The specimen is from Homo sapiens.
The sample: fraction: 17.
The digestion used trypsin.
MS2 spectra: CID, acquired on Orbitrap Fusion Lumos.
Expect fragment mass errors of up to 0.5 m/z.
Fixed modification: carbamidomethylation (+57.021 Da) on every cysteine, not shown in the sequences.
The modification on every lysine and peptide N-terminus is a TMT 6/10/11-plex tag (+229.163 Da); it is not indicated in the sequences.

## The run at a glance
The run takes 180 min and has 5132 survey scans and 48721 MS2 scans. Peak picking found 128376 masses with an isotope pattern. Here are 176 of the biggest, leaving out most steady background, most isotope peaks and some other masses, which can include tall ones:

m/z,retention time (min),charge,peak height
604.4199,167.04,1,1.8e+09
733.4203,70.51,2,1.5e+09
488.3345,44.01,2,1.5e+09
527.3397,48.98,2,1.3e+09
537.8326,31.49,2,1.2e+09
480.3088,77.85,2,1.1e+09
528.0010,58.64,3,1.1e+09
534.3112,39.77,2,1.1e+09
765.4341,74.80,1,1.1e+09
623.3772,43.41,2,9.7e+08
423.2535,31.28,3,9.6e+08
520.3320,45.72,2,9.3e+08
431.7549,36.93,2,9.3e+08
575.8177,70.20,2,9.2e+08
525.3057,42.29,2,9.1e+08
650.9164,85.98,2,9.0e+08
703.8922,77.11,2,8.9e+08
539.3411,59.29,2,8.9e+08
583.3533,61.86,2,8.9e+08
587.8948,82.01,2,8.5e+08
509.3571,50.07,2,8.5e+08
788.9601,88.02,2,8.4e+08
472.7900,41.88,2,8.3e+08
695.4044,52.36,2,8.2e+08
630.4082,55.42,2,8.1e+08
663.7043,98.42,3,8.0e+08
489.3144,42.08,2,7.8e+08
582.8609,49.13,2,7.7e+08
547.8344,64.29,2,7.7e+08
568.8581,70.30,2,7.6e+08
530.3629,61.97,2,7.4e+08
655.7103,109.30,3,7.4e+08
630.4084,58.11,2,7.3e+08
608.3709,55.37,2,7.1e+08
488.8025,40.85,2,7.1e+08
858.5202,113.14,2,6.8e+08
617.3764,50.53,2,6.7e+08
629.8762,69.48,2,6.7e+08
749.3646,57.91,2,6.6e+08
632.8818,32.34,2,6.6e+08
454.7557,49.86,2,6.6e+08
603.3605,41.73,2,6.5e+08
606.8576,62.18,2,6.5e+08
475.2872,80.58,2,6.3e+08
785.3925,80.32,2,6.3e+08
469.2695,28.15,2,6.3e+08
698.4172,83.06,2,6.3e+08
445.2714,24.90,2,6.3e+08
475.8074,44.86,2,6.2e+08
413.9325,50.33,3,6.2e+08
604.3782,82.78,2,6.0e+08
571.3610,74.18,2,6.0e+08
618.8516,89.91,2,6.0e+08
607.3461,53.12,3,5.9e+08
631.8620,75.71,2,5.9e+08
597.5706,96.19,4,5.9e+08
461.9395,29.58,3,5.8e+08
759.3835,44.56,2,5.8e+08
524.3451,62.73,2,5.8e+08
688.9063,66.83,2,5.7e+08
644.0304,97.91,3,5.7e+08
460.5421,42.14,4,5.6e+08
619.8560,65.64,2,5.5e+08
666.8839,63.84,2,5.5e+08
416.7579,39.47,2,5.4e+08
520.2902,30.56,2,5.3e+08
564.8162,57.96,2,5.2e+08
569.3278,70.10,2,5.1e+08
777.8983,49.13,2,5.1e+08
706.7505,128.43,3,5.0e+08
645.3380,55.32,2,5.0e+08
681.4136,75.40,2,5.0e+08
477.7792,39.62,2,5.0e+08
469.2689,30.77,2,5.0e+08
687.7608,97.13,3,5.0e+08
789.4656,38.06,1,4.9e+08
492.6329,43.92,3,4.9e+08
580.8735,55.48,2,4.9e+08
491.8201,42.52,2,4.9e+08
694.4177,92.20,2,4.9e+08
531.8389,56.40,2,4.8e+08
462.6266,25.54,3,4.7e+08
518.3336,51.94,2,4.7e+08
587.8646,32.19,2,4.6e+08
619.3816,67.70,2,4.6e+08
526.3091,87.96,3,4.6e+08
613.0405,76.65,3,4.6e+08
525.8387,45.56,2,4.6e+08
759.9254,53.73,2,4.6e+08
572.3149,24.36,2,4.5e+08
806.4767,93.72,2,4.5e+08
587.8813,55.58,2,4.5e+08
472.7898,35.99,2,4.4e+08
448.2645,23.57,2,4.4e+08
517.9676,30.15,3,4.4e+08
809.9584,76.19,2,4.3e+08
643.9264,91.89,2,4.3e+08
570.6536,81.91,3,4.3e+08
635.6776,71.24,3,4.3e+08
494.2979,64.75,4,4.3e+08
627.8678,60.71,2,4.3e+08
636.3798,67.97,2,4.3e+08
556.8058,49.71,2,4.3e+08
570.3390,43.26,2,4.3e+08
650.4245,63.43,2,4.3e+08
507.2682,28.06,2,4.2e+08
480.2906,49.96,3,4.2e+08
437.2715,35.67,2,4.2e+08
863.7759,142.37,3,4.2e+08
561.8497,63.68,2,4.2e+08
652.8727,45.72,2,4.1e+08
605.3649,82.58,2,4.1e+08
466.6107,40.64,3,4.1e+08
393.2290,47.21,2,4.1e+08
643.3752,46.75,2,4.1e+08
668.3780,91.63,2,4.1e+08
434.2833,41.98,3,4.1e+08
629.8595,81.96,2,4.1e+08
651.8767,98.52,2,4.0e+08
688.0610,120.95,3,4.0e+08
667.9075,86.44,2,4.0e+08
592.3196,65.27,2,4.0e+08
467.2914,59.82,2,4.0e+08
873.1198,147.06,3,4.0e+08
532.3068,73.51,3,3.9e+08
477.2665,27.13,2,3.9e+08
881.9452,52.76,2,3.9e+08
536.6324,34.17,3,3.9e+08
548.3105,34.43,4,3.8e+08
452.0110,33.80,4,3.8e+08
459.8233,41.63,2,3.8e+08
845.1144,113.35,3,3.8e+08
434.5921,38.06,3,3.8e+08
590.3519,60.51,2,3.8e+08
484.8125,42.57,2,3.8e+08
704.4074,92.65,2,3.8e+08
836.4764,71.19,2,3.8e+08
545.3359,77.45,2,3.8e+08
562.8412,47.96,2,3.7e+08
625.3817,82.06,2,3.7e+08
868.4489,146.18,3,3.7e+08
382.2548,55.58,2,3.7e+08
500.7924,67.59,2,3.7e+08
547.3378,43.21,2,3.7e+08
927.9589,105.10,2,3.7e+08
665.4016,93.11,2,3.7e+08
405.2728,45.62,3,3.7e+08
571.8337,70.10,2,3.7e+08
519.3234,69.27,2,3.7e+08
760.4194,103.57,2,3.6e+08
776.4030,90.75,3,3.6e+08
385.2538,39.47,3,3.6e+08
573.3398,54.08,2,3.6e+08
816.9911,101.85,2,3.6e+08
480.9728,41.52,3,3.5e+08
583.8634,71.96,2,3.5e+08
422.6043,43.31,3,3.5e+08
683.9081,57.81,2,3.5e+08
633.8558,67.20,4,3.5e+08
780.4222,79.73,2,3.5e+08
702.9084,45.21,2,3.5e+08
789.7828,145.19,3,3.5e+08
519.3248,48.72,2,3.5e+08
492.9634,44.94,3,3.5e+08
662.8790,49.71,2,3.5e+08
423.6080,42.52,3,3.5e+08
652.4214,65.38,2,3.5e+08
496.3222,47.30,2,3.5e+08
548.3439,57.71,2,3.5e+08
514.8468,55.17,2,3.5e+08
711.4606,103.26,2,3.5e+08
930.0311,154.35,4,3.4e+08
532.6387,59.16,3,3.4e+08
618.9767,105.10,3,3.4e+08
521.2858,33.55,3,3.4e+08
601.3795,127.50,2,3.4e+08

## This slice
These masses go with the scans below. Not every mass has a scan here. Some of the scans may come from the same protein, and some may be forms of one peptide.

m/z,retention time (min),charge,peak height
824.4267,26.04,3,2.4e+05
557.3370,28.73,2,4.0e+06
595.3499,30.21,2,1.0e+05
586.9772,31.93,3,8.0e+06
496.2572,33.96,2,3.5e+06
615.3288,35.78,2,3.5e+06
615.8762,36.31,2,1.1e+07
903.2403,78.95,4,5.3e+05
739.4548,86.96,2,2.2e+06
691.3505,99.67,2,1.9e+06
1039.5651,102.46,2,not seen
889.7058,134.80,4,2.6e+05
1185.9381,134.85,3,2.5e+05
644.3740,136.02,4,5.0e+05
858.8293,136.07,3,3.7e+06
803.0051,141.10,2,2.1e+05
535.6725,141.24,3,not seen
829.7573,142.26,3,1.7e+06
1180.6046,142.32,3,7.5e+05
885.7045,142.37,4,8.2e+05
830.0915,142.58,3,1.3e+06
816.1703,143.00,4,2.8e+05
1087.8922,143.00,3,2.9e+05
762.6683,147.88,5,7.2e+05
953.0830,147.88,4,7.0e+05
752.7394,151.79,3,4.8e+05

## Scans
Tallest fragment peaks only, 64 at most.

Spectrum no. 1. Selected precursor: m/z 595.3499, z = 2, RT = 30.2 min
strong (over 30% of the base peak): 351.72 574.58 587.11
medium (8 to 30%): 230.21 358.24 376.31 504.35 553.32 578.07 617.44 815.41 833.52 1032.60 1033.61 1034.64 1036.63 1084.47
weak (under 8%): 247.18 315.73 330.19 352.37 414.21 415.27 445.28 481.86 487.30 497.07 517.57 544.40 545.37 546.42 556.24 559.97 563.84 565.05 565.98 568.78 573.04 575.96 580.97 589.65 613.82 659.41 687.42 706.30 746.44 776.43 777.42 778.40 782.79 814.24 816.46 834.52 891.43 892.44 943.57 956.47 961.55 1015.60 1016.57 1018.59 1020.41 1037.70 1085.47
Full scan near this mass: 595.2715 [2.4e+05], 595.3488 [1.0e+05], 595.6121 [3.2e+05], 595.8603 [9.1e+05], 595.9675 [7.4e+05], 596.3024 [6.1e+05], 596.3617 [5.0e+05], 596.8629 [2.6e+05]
ID: unknown

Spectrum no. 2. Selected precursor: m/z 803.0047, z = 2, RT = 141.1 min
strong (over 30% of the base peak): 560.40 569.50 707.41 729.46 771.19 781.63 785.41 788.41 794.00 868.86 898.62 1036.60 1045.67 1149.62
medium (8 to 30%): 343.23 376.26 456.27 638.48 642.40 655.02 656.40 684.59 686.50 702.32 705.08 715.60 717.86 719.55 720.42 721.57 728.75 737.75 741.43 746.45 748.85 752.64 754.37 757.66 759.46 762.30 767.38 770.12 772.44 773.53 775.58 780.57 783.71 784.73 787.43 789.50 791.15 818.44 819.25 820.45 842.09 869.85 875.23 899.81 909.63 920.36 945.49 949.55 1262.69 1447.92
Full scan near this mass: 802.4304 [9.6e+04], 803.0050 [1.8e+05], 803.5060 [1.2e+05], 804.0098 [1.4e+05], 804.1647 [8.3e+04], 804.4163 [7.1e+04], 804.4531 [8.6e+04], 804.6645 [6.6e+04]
ID: LLLSEIFPSK
How sure: near certain, 99%
Alternatives: none in contention
Protein: 2-(3-amino-3-carboxypropyl)histidine synthase subunit 1 (DPH1, Q9BZG8)
Ions assigned:
| m/z | ion |
|---|---|
| 376.26 | y1 +K |
| 560.40 | y3 +PS |
| 707.41 | y4 +F |
| 820.45 | y5 +I |
| 949.55 | y6 +E |
| 1036.60 | y7 +S |
| 1149.62 | y8 +L |
| 1262.69 | y9 +L |
| 343.23 | b1 +L |
| 456.27 | b2 +L |
| 569.50 | b3 +L |
| 656.40 | b4 +S |
| 785.41 | b5 +E |
| 898.62 | b6 +I |
| 1045.67 | b7 +F |
| 638.48 | b4-H2O |
| 767.38 | b5-H2O |
| 794.00 | precursor-H2O²⁺ |
| 899.81 | b6 M+1 |

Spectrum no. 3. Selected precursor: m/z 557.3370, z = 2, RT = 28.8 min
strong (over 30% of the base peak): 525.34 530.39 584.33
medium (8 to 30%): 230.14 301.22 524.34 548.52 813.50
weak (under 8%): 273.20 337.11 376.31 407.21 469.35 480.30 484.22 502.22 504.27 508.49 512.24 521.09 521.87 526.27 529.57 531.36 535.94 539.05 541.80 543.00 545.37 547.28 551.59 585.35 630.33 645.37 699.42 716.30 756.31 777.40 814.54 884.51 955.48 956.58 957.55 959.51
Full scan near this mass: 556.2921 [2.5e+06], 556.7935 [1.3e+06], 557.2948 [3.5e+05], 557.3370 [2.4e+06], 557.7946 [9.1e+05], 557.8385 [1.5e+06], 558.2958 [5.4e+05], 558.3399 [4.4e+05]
ID: APADPGK
How sure: near certain, 99%
Alternatives: none in contention
Protein: Serine/threonine-protein kinase PLK1 (PLK1, P53350)
Ions assigned:
| m/z | ion |
|---|---|
| 376.31 | y1 +K |
| 530.39 | y3 +PG |
| 813.50 | y6 +PAD |
| 407.21 | y6²⁺ |
| 301.22 | b1 +A |
| 469.35 | b3 +PA |
| 584.33 | b4 +D |
| 273.20 | a1 |
| 548.52 | precursor-H2O²⁺ |
| 531.36 | y3 M+1 |
| 585.35 | b4 M+1 |
| 814.54 | y6 M+1 |

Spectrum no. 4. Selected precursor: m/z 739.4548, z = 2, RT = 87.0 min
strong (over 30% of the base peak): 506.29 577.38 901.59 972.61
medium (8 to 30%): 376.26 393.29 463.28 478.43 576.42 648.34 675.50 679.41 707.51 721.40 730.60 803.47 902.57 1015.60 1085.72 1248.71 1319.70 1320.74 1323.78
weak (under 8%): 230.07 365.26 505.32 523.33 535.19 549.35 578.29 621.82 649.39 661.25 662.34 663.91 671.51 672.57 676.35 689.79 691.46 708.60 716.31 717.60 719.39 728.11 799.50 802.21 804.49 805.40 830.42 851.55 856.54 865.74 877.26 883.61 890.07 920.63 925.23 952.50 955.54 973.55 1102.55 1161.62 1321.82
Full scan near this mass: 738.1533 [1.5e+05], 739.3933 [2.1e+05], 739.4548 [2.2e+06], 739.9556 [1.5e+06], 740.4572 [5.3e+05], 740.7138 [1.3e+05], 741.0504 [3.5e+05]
ID: YIAPEVLSK
How sure: near certain, 99%
Alternatives: none in contention
Protein: Serine/threonine-protein kinase PLK1 (PLK1, P53350)
Ions assigned:
| m/z | ion |
|---|---|
| 376.26 | y1 +K |
| 463.28 | y2 +S |
| 576.42 | y3 +L |
| 675.50 | y4 +V |
| 901.59 | y6 +PE |
| 972.61 | y7 +A |
| 1085.72 | y8 +I |
| 393.29 | b1 +Y |
| 506.29 | b2 +I |
| 577.38 | b3 +A |
| 803.47 | b5 +PE |
| 902.57 | b6 +V |
| 1015.60 | b7 +L |
| 1102.55 | b8 +S |
| 883.61 | y6-H2O |
| 955.54 | y7-NH3 |
| 365.26 | a1 |
| 478.43 | a2 |
| 549.35 | a3 |
| 730.60 | precursor-H2O²⁺ |
| 578.29 | b3 M+1 |
| 676.35 | y4 M+1 |
| 973.55 | y7 M+1 |

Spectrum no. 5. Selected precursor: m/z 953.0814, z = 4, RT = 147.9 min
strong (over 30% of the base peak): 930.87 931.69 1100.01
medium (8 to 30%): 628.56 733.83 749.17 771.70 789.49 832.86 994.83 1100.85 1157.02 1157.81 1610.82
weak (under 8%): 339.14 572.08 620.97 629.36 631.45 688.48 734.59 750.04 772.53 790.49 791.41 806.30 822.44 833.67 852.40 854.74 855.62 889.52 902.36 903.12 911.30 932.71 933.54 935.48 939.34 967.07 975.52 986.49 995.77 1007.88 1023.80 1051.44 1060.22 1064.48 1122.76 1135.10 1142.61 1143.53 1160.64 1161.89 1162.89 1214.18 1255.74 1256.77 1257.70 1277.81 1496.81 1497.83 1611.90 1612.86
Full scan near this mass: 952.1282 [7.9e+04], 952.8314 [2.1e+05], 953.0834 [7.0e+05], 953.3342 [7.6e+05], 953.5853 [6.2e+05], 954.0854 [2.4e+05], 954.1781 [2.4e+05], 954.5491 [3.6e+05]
ID: IMLTTPQQIQLN(deam)PLQPVPVVKPAVLPGTK
How sure: toss-up, 60%
Alternatives: IMLTTPQQIQLNPLQ(deam)PVPVVKPAVLPGTK - long shot, 15%; IMLTTPQQIQ(deam)LNPLQPVPVVKPAVLPGTK - long shot, 10%; IMLTTPQQIQLNPLQPVPVVKPAVLPGTK via the M+1 peak - long shot, 10%
Protein: Transcription initiation factor TFIID subunit 4 (TAF4, O00268)
Ions assigned for the leading candidate:
| m/z | ion |
|---|---|
| 631.45 | y4 |
| 832.86 | y12²⁺ |
| 930.87 | y14²⁺ +PV |
| 994.83 | y15²⁺ +Q |
| 1051.44 | y16²⁺ +L |
| 1100.01 | y17²⁺ +P |
| 733.83 | y17³⁺ |
| 1277.81 | y20²⁺ +QLN(deam) |
| 688.48 | b4 |
| 789.49 | b5 +T |
| 1142.61 | b8 +PQQ |
| 1255.74 | b9 +I |
| 628.56 | b9²⁺ |
| 1496.81 | b11 +QL |
| 749.17 | b11²⁺ |
| 771.70 | b5-H2O or y18³⁺ |
| 790.49 | b5 M+1 |
| 1256.77 | b9 M+1 |

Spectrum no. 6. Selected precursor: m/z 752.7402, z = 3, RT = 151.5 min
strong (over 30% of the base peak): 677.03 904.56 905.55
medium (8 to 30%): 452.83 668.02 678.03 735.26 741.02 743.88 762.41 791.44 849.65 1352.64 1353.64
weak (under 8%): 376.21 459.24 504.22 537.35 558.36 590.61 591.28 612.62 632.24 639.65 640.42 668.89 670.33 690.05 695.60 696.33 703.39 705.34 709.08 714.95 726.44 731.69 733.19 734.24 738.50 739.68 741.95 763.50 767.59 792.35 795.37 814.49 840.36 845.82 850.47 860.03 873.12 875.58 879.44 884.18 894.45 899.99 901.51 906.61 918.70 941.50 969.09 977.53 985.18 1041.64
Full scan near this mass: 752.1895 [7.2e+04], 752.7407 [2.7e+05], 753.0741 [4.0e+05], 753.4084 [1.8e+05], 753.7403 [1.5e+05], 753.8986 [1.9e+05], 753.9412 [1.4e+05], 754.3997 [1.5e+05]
ID: IFMGLIPYDQSGFVNGIR
How sure: near certain, 99%
Alternatives: none in contention
Protein: Mediator of RNA polymerase II transcription subunit 25 (MED25, Q71SY5)
Ions assigned:
| m/z | ion |
|---|---|
| 459.24 | y4 |
| 558.36 | y5 +V |
| 705.34 | y6 +F |
| 762.41 | y7 +G |
| 977.53 | y9 +QS |
| 1352.64 | y12 +PYD |
| 677.03 | y12²⁺ |
| 884.18 | y16²⁺ |
| 791.44 | b5 |
| 904.56 | b6 +I |
| 452.83 | b6²⁺ |
| 640.42 | b9²⁺ +PYD |
| 985.18 | b16²⁺ |
| 1041.64 | b17²⁺ +I |
| 668.02 | y12-H2O²⁺ |
| 849.65 | b13²⁺ or y8 |
| 792.35 | b5 M+1 |
| 905.55 | b6 M+1 |
| 1353.64 | y12 M+1 |

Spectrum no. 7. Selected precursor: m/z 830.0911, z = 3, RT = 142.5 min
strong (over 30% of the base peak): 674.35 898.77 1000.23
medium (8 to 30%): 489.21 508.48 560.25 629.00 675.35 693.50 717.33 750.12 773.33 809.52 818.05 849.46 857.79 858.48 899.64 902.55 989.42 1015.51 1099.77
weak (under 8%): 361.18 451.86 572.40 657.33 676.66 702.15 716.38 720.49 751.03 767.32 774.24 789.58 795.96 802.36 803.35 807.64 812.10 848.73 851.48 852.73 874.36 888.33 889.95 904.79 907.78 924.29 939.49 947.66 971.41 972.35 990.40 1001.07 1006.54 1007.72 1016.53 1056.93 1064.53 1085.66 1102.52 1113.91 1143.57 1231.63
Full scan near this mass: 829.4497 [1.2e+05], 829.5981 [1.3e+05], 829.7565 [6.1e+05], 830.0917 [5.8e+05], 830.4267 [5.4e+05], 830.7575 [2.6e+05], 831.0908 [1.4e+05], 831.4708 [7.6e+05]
ID: M(ox)DPLEAIQLELDTVNAQADR via the M+1 peak
How sure: very likely, 95%
Alternatives: none in contention
Protein: Testis-specific Y-encoded-like protein 1 (TSPYL1, Q9H0U9)
Ions assigned:
| m/z | ion |
|---|---|
| 361.18 | y3 +ADR |
| 489.21 | y4 +Q |
| 560.25 | y5 +A |
| 674.35 | y6 +N |
| 773.33 | y7 +V |
| 874.36 | y8 +T |
| 989.42 | y9 +D |
| 1102.52 | y10 +L |
| 1231.63 | y11 +E |
| 902.55 | b6 |
| 1015.51 | b7 +I |
| 508.48 | b7²⁺ |
| 1143.57 | b8 +Q |
| 629.00 | b9²⁺ +L |
| 693.50 | b10²⁺ +E |
| 750.12 | b11²⁺ +L |
| 857.79 | b13²⁺ +DT |
| 1000.23 | b16²⁺ +VNA |
| 1099.77 | b18²⁺ +QA |
| 971.41 | y9-H2O |
| 898.77 | b14-H2O²⁺ |
| 803.35 | a5 |
| 675.35 | y6 M+1 |
| 774.24 | y7 M+1 |
| 990.40 | y9 M+1 |
| 1016.53 | b7 M+1 |

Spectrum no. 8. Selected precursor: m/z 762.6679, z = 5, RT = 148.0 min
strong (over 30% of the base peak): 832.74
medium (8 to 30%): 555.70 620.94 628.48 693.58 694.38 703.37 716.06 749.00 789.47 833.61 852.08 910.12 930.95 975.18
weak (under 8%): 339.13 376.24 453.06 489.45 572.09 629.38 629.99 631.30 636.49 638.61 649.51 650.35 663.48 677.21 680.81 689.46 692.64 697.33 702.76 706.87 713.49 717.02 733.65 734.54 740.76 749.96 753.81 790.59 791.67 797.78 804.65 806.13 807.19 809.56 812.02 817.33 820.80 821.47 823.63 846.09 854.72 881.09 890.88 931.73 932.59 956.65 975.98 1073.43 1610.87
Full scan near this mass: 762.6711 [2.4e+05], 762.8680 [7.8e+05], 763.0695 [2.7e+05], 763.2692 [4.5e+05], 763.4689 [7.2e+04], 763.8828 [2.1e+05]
ID: IMLTTPQQIQLNPLQPVPVVKPAVLPGTK via the M+1 peak
How sure: very likely, 90%
Alternatives: none in contention
Protein: Transcription initiation factor TFIID subunit 4 (TAF4, O00268)
Ions assigned:
| m/z | ion |
|---|---|
| 376.24 | y1 +K |
| 631.30 | y4 +PGT |
| 832.74 | y12²⁺ |
| 930.95 | y14²⁺ +PV |
| 620.94 | y14³⁺ |
| 852.08 | y20³⁺ |
| 789.47 | b5 |
| 628.48 | b9²⁺ |
| 749.00 | b11²⁺ +QL |
| 1610.87 | b12 +N |
| 975.18 | b15²⁺ or y23³⁺ |
| 790.59 | b5 M+1 |

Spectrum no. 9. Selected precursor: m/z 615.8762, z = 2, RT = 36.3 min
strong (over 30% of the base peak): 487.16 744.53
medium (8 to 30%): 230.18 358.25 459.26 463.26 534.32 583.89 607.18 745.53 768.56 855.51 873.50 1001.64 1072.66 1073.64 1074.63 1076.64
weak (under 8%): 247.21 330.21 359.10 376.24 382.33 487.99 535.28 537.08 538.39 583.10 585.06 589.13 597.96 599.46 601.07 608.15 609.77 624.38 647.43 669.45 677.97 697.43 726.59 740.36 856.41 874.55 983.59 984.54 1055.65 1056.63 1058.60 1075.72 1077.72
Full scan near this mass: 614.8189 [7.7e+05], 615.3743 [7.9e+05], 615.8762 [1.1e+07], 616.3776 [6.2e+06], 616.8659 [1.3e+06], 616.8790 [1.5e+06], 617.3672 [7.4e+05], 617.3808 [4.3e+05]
ID: QEPIASK
How sure: near certain, 99%
Alternatives: none in contention
Protein: Denticleless protein homolog (DTL, Q9NZJ0)
Ions assigned:
| m/z | ion |
|---|---|
| 376.24 | y1 +K |
| 463.26 | y2 +S |
| 534.32 | y3 +A |
| 647.43 | y4 +I |
| 744.53 | y5 +P |
| 873.50 | y6 +E |
| 358.25 | b1 +Q |
| 487.16 | b2 +E |
| 697.43 | b4 +PI |
| 768.56 | b5 +A |
| 330.21 | a1 |
| 459.26 | a2 |
| 669.45 | a4 |
| 855.51 | b6 or y6-H2O |
| 607.18 | precursor-H2O²⁺ |
| 359.10 | b1 M+1 |
| 487.99 | b2 M+1 |
| 535.28 | y3 M+1 |
| 745.53 | y5 M+1 |
| 874.55 | y6 M+1 |

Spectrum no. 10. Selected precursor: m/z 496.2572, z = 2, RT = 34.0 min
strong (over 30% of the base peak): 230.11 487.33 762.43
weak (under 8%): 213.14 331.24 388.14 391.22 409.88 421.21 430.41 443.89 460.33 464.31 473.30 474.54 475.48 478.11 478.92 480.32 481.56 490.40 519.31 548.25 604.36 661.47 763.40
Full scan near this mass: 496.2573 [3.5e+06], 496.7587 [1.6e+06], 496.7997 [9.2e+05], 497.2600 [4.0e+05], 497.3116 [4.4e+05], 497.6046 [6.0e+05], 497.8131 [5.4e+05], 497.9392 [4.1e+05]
ID: TLCGTPN
How sure: very likely, 90%
Alternatives: TICGTPN - long shot, 5%
Protein: Serine/threonine-protein kinase PLK1 (PLK1, P53350) (or a close relative)
Ions assigned for the leading candidate:
| m/z | ion |
|---|---|
| 230.11 | y2 +PN |
| 604.36 | b3 +TLC |
| 762.43 | b5 +GT |
| 213.14 | y2-NH3 |
| 487.33 | precursor-H2O²⁺ |
| 763.40 | b5 M+1 |

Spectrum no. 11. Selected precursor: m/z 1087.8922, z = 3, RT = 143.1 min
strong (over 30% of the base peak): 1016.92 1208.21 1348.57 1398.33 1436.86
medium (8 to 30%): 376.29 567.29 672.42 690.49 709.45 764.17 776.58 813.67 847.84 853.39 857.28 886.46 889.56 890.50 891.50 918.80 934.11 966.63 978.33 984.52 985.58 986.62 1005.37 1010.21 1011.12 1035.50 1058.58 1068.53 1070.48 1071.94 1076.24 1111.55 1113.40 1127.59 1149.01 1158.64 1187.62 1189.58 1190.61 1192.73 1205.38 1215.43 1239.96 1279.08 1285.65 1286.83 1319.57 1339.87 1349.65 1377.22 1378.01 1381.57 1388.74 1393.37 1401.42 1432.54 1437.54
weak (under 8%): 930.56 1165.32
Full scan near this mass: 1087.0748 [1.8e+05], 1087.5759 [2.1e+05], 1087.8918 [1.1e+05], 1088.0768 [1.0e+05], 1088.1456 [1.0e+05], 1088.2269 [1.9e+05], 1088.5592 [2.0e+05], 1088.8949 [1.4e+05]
ID: LSEIPIEACHFVSLENLNLYQNCIR
How sure: near certain, 99%
Alternatives: none in contention
Protein: DISP complex protein LRCH3 (LRCH3, Q96II8)
Ions assigned:
| m/z | ion |
|---|---|
| 853.39 | y6 |
| 966.63 | y7 +L |
| 1436.86 | y11 |
| 1190.61 | y19²⁺ |
| 672.42 | b4 |
| 764.17 | b11²⁺ |
| 813.67 | b12²⁺ +V |
| 857.28 | b13²⁺ +S |
| 978.33 | b15²⁺ +LE |
| 1035.50 | b16²⁺ +N |
| 1149.01 | b18²⁺ +LN |
| 1205.38 | b19²⁺ +L |
| 690.49 | y5 or b10²⁺ |

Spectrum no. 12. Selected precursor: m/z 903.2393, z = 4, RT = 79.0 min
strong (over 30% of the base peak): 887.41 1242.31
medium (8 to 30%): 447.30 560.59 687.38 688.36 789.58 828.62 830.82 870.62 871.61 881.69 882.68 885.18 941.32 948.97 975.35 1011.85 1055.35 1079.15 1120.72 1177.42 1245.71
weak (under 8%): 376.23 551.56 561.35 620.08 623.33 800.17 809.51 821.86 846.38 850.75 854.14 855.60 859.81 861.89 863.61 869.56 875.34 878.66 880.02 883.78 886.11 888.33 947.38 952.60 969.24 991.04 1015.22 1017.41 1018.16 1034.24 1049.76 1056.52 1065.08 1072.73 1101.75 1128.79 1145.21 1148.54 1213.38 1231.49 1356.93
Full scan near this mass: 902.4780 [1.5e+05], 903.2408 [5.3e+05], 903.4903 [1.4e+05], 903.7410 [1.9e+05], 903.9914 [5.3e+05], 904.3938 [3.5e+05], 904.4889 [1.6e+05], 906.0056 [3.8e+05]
ID: M(ox)PNVPNTQPAIMKPTEEHPAYTQIAK
How sure: near certain, 98%
Alternatives: none in contention
Protein: Secretory carrier-associated membrane protein 1 (SCAMP1, O15126)
Ions assigned:
| m/z | ion |
|---|---|
| 376.23 | y1 +K |
| 447.30 | y2 +A |
| 688.36 | y4 +QI |
| 789.58 | y5 +T |
| 952.60 | y6 +Y |
| 1120.72 | y8 +PA |
| 1101.75 | y15²⁺ |
| 1242.31 | y18²⁺ +PAI |
| 828.62 | y18³⁺ |
| 1356.93 | y20²⁺ +TQ |
| 687.38 | b4 |
| 948.97 | b13²⁺ |
| 1177.42 | b17²⁺ |
| 1245.71 | b18²⁺ +H |
| 830.82 | b18³⁺ |
| 941.32 | b21³⁺ +PAY |
| 1055.35 | b24³⁺ +TQI |

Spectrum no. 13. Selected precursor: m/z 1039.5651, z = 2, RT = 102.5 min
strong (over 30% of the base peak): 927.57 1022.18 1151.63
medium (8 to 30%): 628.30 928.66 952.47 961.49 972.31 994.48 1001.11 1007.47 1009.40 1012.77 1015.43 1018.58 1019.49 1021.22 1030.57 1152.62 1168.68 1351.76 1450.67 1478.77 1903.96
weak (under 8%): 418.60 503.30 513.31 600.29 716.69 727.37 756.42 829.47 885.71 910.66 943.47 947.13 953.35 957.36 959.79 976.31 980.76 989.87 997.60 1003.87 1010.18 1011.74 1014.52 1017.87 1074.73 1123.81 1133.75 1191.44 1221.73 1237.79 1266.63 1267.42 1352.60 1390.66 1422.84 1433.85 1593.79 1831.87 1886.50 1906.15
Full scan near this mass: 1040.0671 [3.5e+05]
ID: VRDVLDFYNVPIQDR
How sure: near certain, 99%
Alternatives: none in contention
Protein: Large ribosomal subunit protein mL50 (MRPL50, Q8N5N7)
Ions assigned:
| m/z | ion |
|---|---|
| 628.30 | y5 |
| 727.37 | y6 +V |
| 1151.63 | y9 +FYN |
| 1266.63 | y10 +D |
| 1478.77 | y12 +VL |
| 1593.79 | y13 +D |
| 600.29 | b3 +VRD |
| 927.57 | b6 +VLD |
| 1074.73 | b7 +F |
| 1237.79 | b8 +Y |
| 1351.76 | b9 +N |
| 1450.67 | b10 +V |
| 1903.96 | b14 |
| 952.47 | b14²⁺ |
| 513.31 | y4-H2O |
| 910.66 | b6-NH3 |
| 1433.85 | b10-NH3 |
| 1422.84 | a10 |
| 1030.57 | precursor-H2O²⁺ |
| 928.66 | b6 M+1 |
| 1152.62 | y9 M+1 |
| 1352.60 | b9 M+1 |

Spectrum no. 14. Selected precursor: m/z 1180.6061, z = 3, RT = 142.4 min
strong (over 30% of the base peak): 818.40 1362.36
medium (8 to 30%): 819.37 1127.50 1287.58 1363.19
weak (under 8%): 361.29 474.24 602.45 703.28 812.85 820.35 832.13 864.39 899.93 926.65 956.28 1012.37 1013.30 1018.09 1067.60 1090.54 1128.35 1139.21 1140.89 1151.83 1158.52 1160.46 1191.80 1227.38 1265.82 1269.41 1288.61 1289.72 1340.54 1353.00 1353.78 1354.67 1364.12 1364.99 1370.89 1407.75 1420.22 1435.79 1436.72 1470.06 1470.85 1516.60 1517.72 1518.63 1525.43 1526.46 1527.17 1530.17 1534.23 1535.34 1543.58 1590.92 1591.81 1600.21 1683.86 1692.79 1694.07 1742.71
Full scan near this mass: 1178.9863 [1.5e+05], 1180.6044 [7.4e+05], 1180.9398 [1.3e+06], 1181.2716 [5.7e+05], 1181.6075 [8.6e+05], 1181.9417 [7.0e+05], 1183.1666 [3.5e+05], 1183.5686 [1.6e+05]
ID: MLQTDPTARPTINELLNDEFFTSGYIPAR
How sure: very likely, 90%
Alternatives: none in contention
Protein: Serine/threonine-protein kinase PLK1 (PLK1, P53350)
Ions assigned:
| m/z | ion |
|---|---|
| 864.39 | y8 |
| 1158.52 | y10 +FF |
| 1287.58 | y11 +E |
| 1516.60 | y13 +ND |
| 1227.38 | y21²⁺ |
| 361.29 | b1 +M |
| 474.24 | b2 +L |
| 602.45 | b3 +Q |
| 703.28 | b4 +T |
| 818.40 | b5 +D |
| 1340.54 | b10 |
| 956.28 | b15²⁺ |
| 1127.50 | b18²⁺ +LND |
| 1191.80 | b19²⁺ +E |
| 819.37 | b5 M+1 |
| 1288.61 | y11 M+1 |
| 1517.72 | y13 M+1 |

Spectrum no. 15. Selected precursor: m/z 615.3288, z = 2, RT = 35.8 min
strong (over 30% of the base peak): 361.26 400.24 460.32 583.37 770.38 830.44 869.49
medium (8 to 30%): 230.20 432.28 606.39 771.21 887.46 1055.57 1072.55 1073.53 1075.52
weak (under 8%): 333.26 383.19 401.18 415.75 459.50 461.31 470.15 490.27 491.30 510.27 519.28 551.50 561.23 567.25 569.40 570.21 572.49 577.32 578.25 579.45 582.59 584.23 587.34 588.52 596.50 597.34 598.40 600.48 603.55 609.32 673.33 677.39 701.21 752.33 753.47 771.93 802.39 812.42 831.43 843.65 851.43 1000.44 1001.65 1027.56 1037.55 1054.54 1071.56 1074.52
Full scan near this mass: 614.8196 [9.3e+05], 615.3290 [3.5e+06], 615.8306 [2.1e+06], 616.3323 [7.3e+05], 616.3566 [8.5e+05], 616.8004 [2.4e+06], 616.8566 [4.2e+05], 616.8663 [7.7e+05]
ID: MVPGSEGPAR
How sure: near certain, 99%
Alternatives: none in contention
Protein: Mediator of RNA polymerase II transcription subunit 25 (MED25, Q71SY5)
Ions assigned:
| m/z | ion |
|---|---|
| 400.24 | y4 |
| 673.33 | y7 +GSE |
| 770.38 | y8 +P |
| 869.49 | y9 +V |
| 361.26 | b1 +M |
| 460.32 | b2 +V |
| 830.44 | b6 |
| 887.46 | b7 +G |
| 1055.57 | b9 +PA |
| 383.19 | y4-NH3 |
| 597.34 | b4-NH3 |
| 812.42 | b6-H2O |
| 1037.55 | b9-H2O |
| 333.26 | a1 |
| 432.28 | a2 |
| 1027.56 | a9 |
| 606.39 | precursor-H2O²⁺ |
| 401.18 | y4 M+1 |
| 461.31 | b2 M+1 |
| 771.21 | y8 M+1 |
| 831.43 | b6 M+1 |

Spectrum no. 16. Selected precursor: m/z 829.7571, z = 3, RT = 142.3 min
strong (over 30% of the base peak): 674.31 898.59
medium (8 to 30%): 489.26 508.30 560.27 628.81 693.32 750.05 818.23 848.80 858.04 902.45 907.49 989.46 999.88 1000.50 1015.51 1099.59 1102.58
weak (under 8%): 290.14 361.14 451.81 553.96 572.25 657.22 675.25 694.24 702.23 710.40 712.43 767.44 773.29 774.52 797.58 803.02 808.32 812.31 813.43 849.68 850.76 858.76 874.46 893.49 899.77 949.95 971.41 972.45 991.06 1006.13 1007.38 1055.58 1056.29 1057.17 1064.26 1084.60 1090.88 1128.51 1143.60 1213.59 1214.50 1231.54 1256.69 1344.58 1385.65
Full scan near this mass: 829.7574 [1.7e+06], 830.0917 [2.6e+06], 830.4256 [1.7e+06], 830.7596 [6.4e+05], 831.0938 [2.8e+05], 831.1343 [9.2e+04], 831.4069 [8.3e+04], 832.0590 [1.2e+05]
ID: M(ox)DPLEAIQLELDTVNAQADR
How sure: near certain, 99%
Alternatives: none in contention
Protein: Testis-specific Y-encoded-like protein 1 (TSPYL1, Q9H0U9)
Ions assigned:
| m/z | ion |
|---|---|
| 290.14 | y2 +DR |
| 361.14 | y3 +A |
| 489.26 | y4 +Q |
| 560.27 | y5 +A |
| 674.31 | y6 +N |
| 874.46 | y8 +TV |
| 989.46 | y9 +D |
| 1102.58 | y10 +L |
| 1231.54 | y11 +E |
| 1344.58 | y12 +L |
| 893.49 | y16²⁺ |
| 949.95 | y17²⁺ +L |
| 702.23 | b4 |
| 902.45 | b6 +EA |
| 1015.51 | b7 +I |
| 508.30 | b7²⁺ |
| 1143.60 | b8 +Q |
| 1256.69 | b9 +L |
| 628.81 | b9²⁺ |
| 1385.65 | b10 +E |
| 693.32 | b10²⁺ |
| 750.05 | b11²⁺ +L |
| 858.04 | b13²⁺ +DT |
| 907.49 | b14²⁺ +V |
| 999.88 | b16²⁺ +NA |
| 1099.59 | b18²⁺ +QA |
| 971.41 | y9-H2O |
| 972.45 | y9-NH3 |
| 1213.59 | y11-H2O |
| 848.80 | b13-H2O²⁺ |
| 898.59 | b14-H2O²⁺ |
| 991.06 | b16-H2O²⁺ |
| 675.25 | y6 M+1 |
| 1214.50 | y11-H2O M+1 |

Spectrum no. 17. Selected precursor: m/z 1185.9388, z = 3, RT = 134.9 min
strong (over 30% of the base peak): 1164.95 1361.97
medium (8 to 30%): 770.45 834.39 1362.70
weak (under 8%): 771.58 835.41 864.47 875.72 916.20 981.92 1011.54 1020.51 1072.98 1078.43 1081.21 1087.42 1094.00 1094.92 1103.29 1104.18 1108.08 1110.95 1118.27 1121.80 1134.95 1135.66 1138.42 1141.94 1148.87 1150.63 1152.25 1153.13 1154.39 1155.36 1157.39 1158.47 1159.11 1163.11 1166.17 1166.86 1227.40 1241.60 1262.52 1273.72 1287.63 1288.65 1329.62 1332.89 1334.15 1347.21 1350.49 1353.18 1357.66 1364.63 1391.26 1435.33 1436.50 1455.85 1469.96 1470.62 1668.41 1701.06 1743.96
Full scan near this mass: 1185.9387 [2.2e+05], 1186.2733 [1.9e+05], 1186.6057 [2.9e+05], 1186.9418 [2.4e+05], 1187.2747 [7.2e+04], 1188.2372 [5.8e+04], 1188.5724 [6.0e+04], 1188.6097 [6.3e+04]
Compared with scan 14, this peptide measures about 16.00 Da heavier. Recurring here: that scan's y10 and y11. Moved by the same mass: scan 14's b5 to 834.39.
ID: M(ox)LQTDPTARPTINELLNDEFFTSGYIPAR
How sure: very likely, 90%
Alternatives: none in contention
Protein: Serine/threonine-protein kinase PLK1 (PLK1, P53350)
Ions assigned:
| m/z | ion |
|---|---|
| 1158.47 | y10 |
| 1287.63 | y11 +E |
| 1262.52 | y22²⁺ |
| 1361.97 | y24²⁺ +PT |
| 834.39 | b5 |
| 1134.95 | b18²⁺ |
| 835.41 | b5 M+1 |
| 1288.65 | y11 M+1 |

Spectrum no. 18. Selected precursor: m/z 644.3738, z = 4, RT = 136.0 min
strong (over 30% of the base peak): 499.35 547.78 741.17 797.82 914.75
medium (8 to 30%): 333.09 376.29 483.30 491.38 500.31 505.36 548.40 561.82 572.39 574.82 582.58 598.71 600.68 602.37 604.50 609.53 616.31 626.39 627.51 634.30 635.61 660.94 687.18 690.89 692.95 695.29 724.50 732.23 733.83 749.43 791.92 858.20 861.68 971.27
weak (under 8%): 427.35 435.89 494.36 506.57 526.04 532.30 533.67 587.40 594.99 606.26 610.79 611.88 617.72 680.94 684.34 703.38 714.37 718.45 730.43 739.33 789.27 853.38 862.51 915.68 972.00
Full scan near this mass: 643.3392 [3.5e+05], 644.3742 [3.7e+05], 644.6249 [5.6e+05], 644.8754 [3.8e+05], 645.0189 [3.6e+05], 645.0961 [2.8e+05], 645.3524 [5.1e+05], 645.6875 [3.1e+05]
ID: IGVPQEQLCLPLHILEEK
How sure: near certain, 99%
Alternatives: none in contention
Protein: DISP complex protein LRCH3 (LRCH3, Q96II8)
Ions assigned:
| m/z | ion |
|---|---|
| 376.29 | y1 +K |
| 505.36 | y2 +E |
| 634.30 | y3 +E |
| 604.50 | y8²⁺ |
| 660.94 | y9²⁺ +L |
| 741.17 | y10²⁺ +C |
| 797.82 | y11²⁺ +L |
| 861.68 | y12²⁺ +Q |
| 692.95 | y15³⁺ +PQE |
| 499.35 | b3 +IGV |
| 724.50 | b5 +PQ |
| 853.38 | b6 +E |
| 547.78 | b8²⁺ +QL |
| 858.20 | b13²⁺ |
| 914.75 | b14²⁺ +I |
| 971.27 | b15²⁺ +L |
| 616.31 | y3-H2O |
| 730.43 | y4-NH3 |
| 500.31 | b3 M+1 |

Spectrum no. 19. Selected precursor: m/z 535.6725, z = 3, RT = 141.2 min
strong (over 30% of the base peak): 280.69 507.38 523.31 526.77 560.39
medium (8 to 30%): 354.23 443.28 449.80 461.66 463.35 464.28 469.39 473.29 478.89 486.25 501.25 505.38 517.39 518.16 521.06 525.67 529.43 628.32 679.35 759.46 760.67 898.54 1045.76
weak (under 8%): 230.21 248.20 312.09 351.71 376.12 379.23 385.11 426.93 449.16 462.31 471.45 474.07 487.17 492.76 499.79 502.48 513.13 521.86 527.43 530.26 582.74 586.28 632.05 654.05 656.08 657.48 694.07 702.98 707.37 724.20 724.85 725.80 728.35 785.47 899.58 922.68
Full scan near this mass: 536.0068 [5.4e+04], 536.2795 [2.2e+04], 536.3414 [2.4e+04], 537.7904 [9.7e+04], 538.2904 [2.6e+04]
Same neutral mass as scan 2, at another charge and at about the same time. The peaks in common include scan 2's b5, b6, b7, y3 and y4.
ID: LLLSEIFPSK
How sure: near certain, 99%
Alternatives: none in contention
Protein: 2-(3-amino-3-carboxypropyl)histidine synthase subunit 1 (DPH1, Q9BZG8)
Ions assigned:
| m/z | ion |
|---|---|
| 463.35 | y2 +SK |
| 560.39 | y3 +P |
| 280.69 | y3²⁺ |
| 707.37 | y4 +F |
| 354.23 | y4²⁺ |
| 632.05 | y9²⁺ |
| 785.47 | b5 |
| 898.54 | b6 +I |
| 449.80 | b6²⁺ |
| 1045.76 | b7 +F |
| 523.31 | b7²⁺ |
| 899.58 | b6 M+1 |

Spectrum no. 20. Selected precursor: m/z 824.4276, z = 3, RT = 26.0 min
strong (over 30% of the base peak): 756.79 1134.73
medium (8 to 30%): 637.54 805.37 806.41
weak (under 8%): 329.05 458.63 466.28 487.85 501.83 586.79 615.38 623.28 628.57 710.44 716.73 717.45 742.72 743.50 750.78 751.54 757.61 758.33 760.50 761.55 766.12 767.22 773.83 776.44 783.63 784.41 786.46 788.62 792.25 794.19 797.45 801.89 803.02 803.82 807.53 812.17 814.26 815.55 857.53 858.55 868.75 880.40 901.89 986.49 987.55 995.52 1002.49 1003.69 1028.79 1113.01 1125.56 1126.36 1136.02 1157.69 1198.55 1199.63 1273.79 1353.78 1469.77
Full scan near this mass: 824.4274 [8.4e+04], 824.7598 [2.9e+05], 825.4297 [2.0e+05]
ID: unassigned

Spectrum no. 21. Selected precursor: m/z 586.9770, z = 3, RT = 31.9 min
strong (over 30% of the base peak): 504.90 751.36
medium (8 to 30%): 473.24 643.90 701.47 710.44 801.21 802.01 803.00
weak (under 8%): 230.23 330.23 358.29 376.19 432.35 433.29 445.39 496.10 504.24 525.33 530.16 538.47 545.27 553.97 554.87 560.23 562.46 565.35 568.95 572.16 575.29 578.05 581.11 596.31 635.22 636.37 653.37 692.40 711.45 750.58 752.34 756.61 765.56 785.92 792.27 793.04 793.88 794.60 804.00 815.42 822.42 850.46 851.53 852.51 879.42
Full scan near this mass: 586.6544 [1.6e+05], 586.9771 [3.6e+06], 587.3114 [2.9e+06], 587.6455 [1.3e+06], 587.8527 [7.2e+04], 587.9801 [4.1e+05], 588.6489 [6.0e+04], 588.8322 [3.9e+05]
ID: QDYDAGR(me)GGYGK
How sure: very likely, 90%
Alternatives: none in contention
Protein: Nuclear cap-binding protein subunit 2 (NCBP2, P52298)
Ions assigned:
| m/z | ion |
|---|---|
| 433.29 | y2 +GK |
| 653.37 | y4 +GY |
| 710.44 | y5 +G |
| 504.90 | y8²⁺ +AGR(me) |
| 562.46 | y9²⁺ +D |
| 643.90 | y10²⁺ +Y |
| 701.47 | y11²⁺ +D |
| 473.24 | b2 +QD |
| 751.36 | b4 +YD |
| 822.42 | b5 +A |
| 879.42 | b6 +G |
| 525.33 | b7²⁺ +R(me) |
| 711.45 | y5 M+1 |
| 752.34 | b4 M+1 |

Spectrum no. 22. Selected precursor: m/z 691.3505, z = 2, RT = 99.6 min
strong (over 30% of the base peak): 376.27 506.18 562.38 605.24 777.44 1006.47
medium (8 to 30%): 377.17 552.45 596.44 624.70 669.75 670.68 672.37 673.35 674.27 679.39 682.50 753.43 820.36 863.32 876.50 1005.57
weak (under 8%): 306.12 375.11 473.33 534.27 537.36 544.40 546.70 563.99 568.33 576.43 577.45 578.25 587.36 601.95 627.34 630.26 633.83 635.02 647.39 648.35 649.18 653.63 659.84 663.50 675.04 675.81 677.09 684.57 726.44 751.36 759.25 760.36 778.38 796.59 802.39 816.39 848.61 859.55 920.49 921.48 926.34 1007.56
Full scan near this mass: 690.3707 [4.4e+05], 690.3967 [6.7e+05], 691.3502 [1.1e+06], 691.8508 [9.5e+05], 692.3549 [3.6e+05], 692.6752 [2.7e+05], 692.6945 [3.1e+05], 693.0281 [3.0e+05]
ID: not identified

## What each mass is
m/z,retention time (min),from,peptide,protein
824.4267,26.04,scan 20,unknown,-
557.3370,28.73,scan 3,APADPGK,PLK1
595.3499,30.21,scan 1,unknown,-
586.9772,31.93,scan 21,QDYDAGR(me)GGYGK,NCBP2
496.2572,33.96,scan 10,TLCGTPN,PLK1 (or a close relative)
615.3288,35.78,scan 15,MVPGSEGPAR,MED25
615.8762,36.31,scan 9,QEPIASK,DTL
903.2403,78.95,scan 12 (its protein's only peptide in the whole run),M(ox)PNVPNTQPAIMKPTEEHPAYTQIAK,SCAMP1 (rests on one peptide)
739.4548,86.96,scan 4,YIAPEVLSK,PLK1
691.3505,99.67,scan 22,unknown,-
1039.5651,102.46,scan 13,VRDVLDFYNVPIQDR,MRPL50
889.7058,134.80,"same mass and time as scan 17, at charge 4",M(ox)LQTDPTARPTINELLNDEFFTSGYIPAR,PLK1
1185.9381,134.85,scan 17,M(ox)LQTDPTARPTINELLNDEFFTSGYIPAR,PLK1
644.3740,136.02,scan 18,IGVPQEQLCLPLHILEEK,LRCH3
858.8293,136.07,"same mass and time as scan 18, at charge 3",IGVPQEQLCLPLHILEEK,LRCH3
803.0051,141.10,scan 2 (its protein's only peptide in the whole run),LLLSEIFPSK,DPH1 (rests on one peptide)
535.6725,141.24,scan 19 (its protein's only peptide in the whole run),LLLSEIFPSK,DPH1 (rests on one peptide)
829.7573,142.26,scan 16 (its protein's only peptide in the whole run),M(ox)DPLEAIQLELDTVNAQADR,TSPYL1 (rests on one peptide)
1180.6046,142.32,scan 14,MLQTDPTARPTINELLNDEFFTSGYIPAR,PLK1
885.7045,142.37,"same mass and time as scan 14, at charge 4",MLQTDPTARPTINELLNDEFFTSGYIPAR,PLK1
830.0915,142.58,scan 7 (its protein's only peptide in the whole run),M(ox)DPLEAIQLELDTVNAQADR via the M+1 peak,TSPYL1 (rests on one peptide)
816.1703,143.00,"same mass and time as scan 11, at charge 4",LSEIPIEACHFVSLENLNLYQNCIR,LRCH3
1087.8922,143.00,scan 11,LSEIPIEACHFVSLENLNLYQNCIR,LRCH3
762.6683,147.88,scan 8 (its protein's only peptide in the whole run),IMLTTPQQIQLNPLQPVPVVKPAVLPGTK via the M+1 peak,TAF4 (rests on one peptide)
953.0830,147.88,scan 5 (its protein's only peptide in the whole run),IMLTTPQQIQLN(deam)PLQPVPVVKPAVLPGTK (modification uncertain),TAF4 (rests on one peptide)
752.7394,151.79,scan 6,IFMGLIPYDQSGFVNGIR,MED25

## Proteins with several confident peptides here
- Scans 3, 4, 10, 14 and 17: 4 peptides of Serine/threonine-protein kinase PLK1 (PLK1, P53350). These scans cover residues 13-19, 210-225 and 285-313 of its 603 residues. 1 of the peptides could also come from a close relative.
- Scans 6 and 15: 2 peptides of Mediator of RNA polymerase II transcription subunit 25 (MED25, Q71SY5). These scans cover residues 1-10 and 521-538 of its 747 residues.
- Scans 11 and 18: 2 peptides of DISP complex protein LRCH3 (LRCH3, Q96II8). These scans cover residues 94-118 and 732-749 of its 777 residues.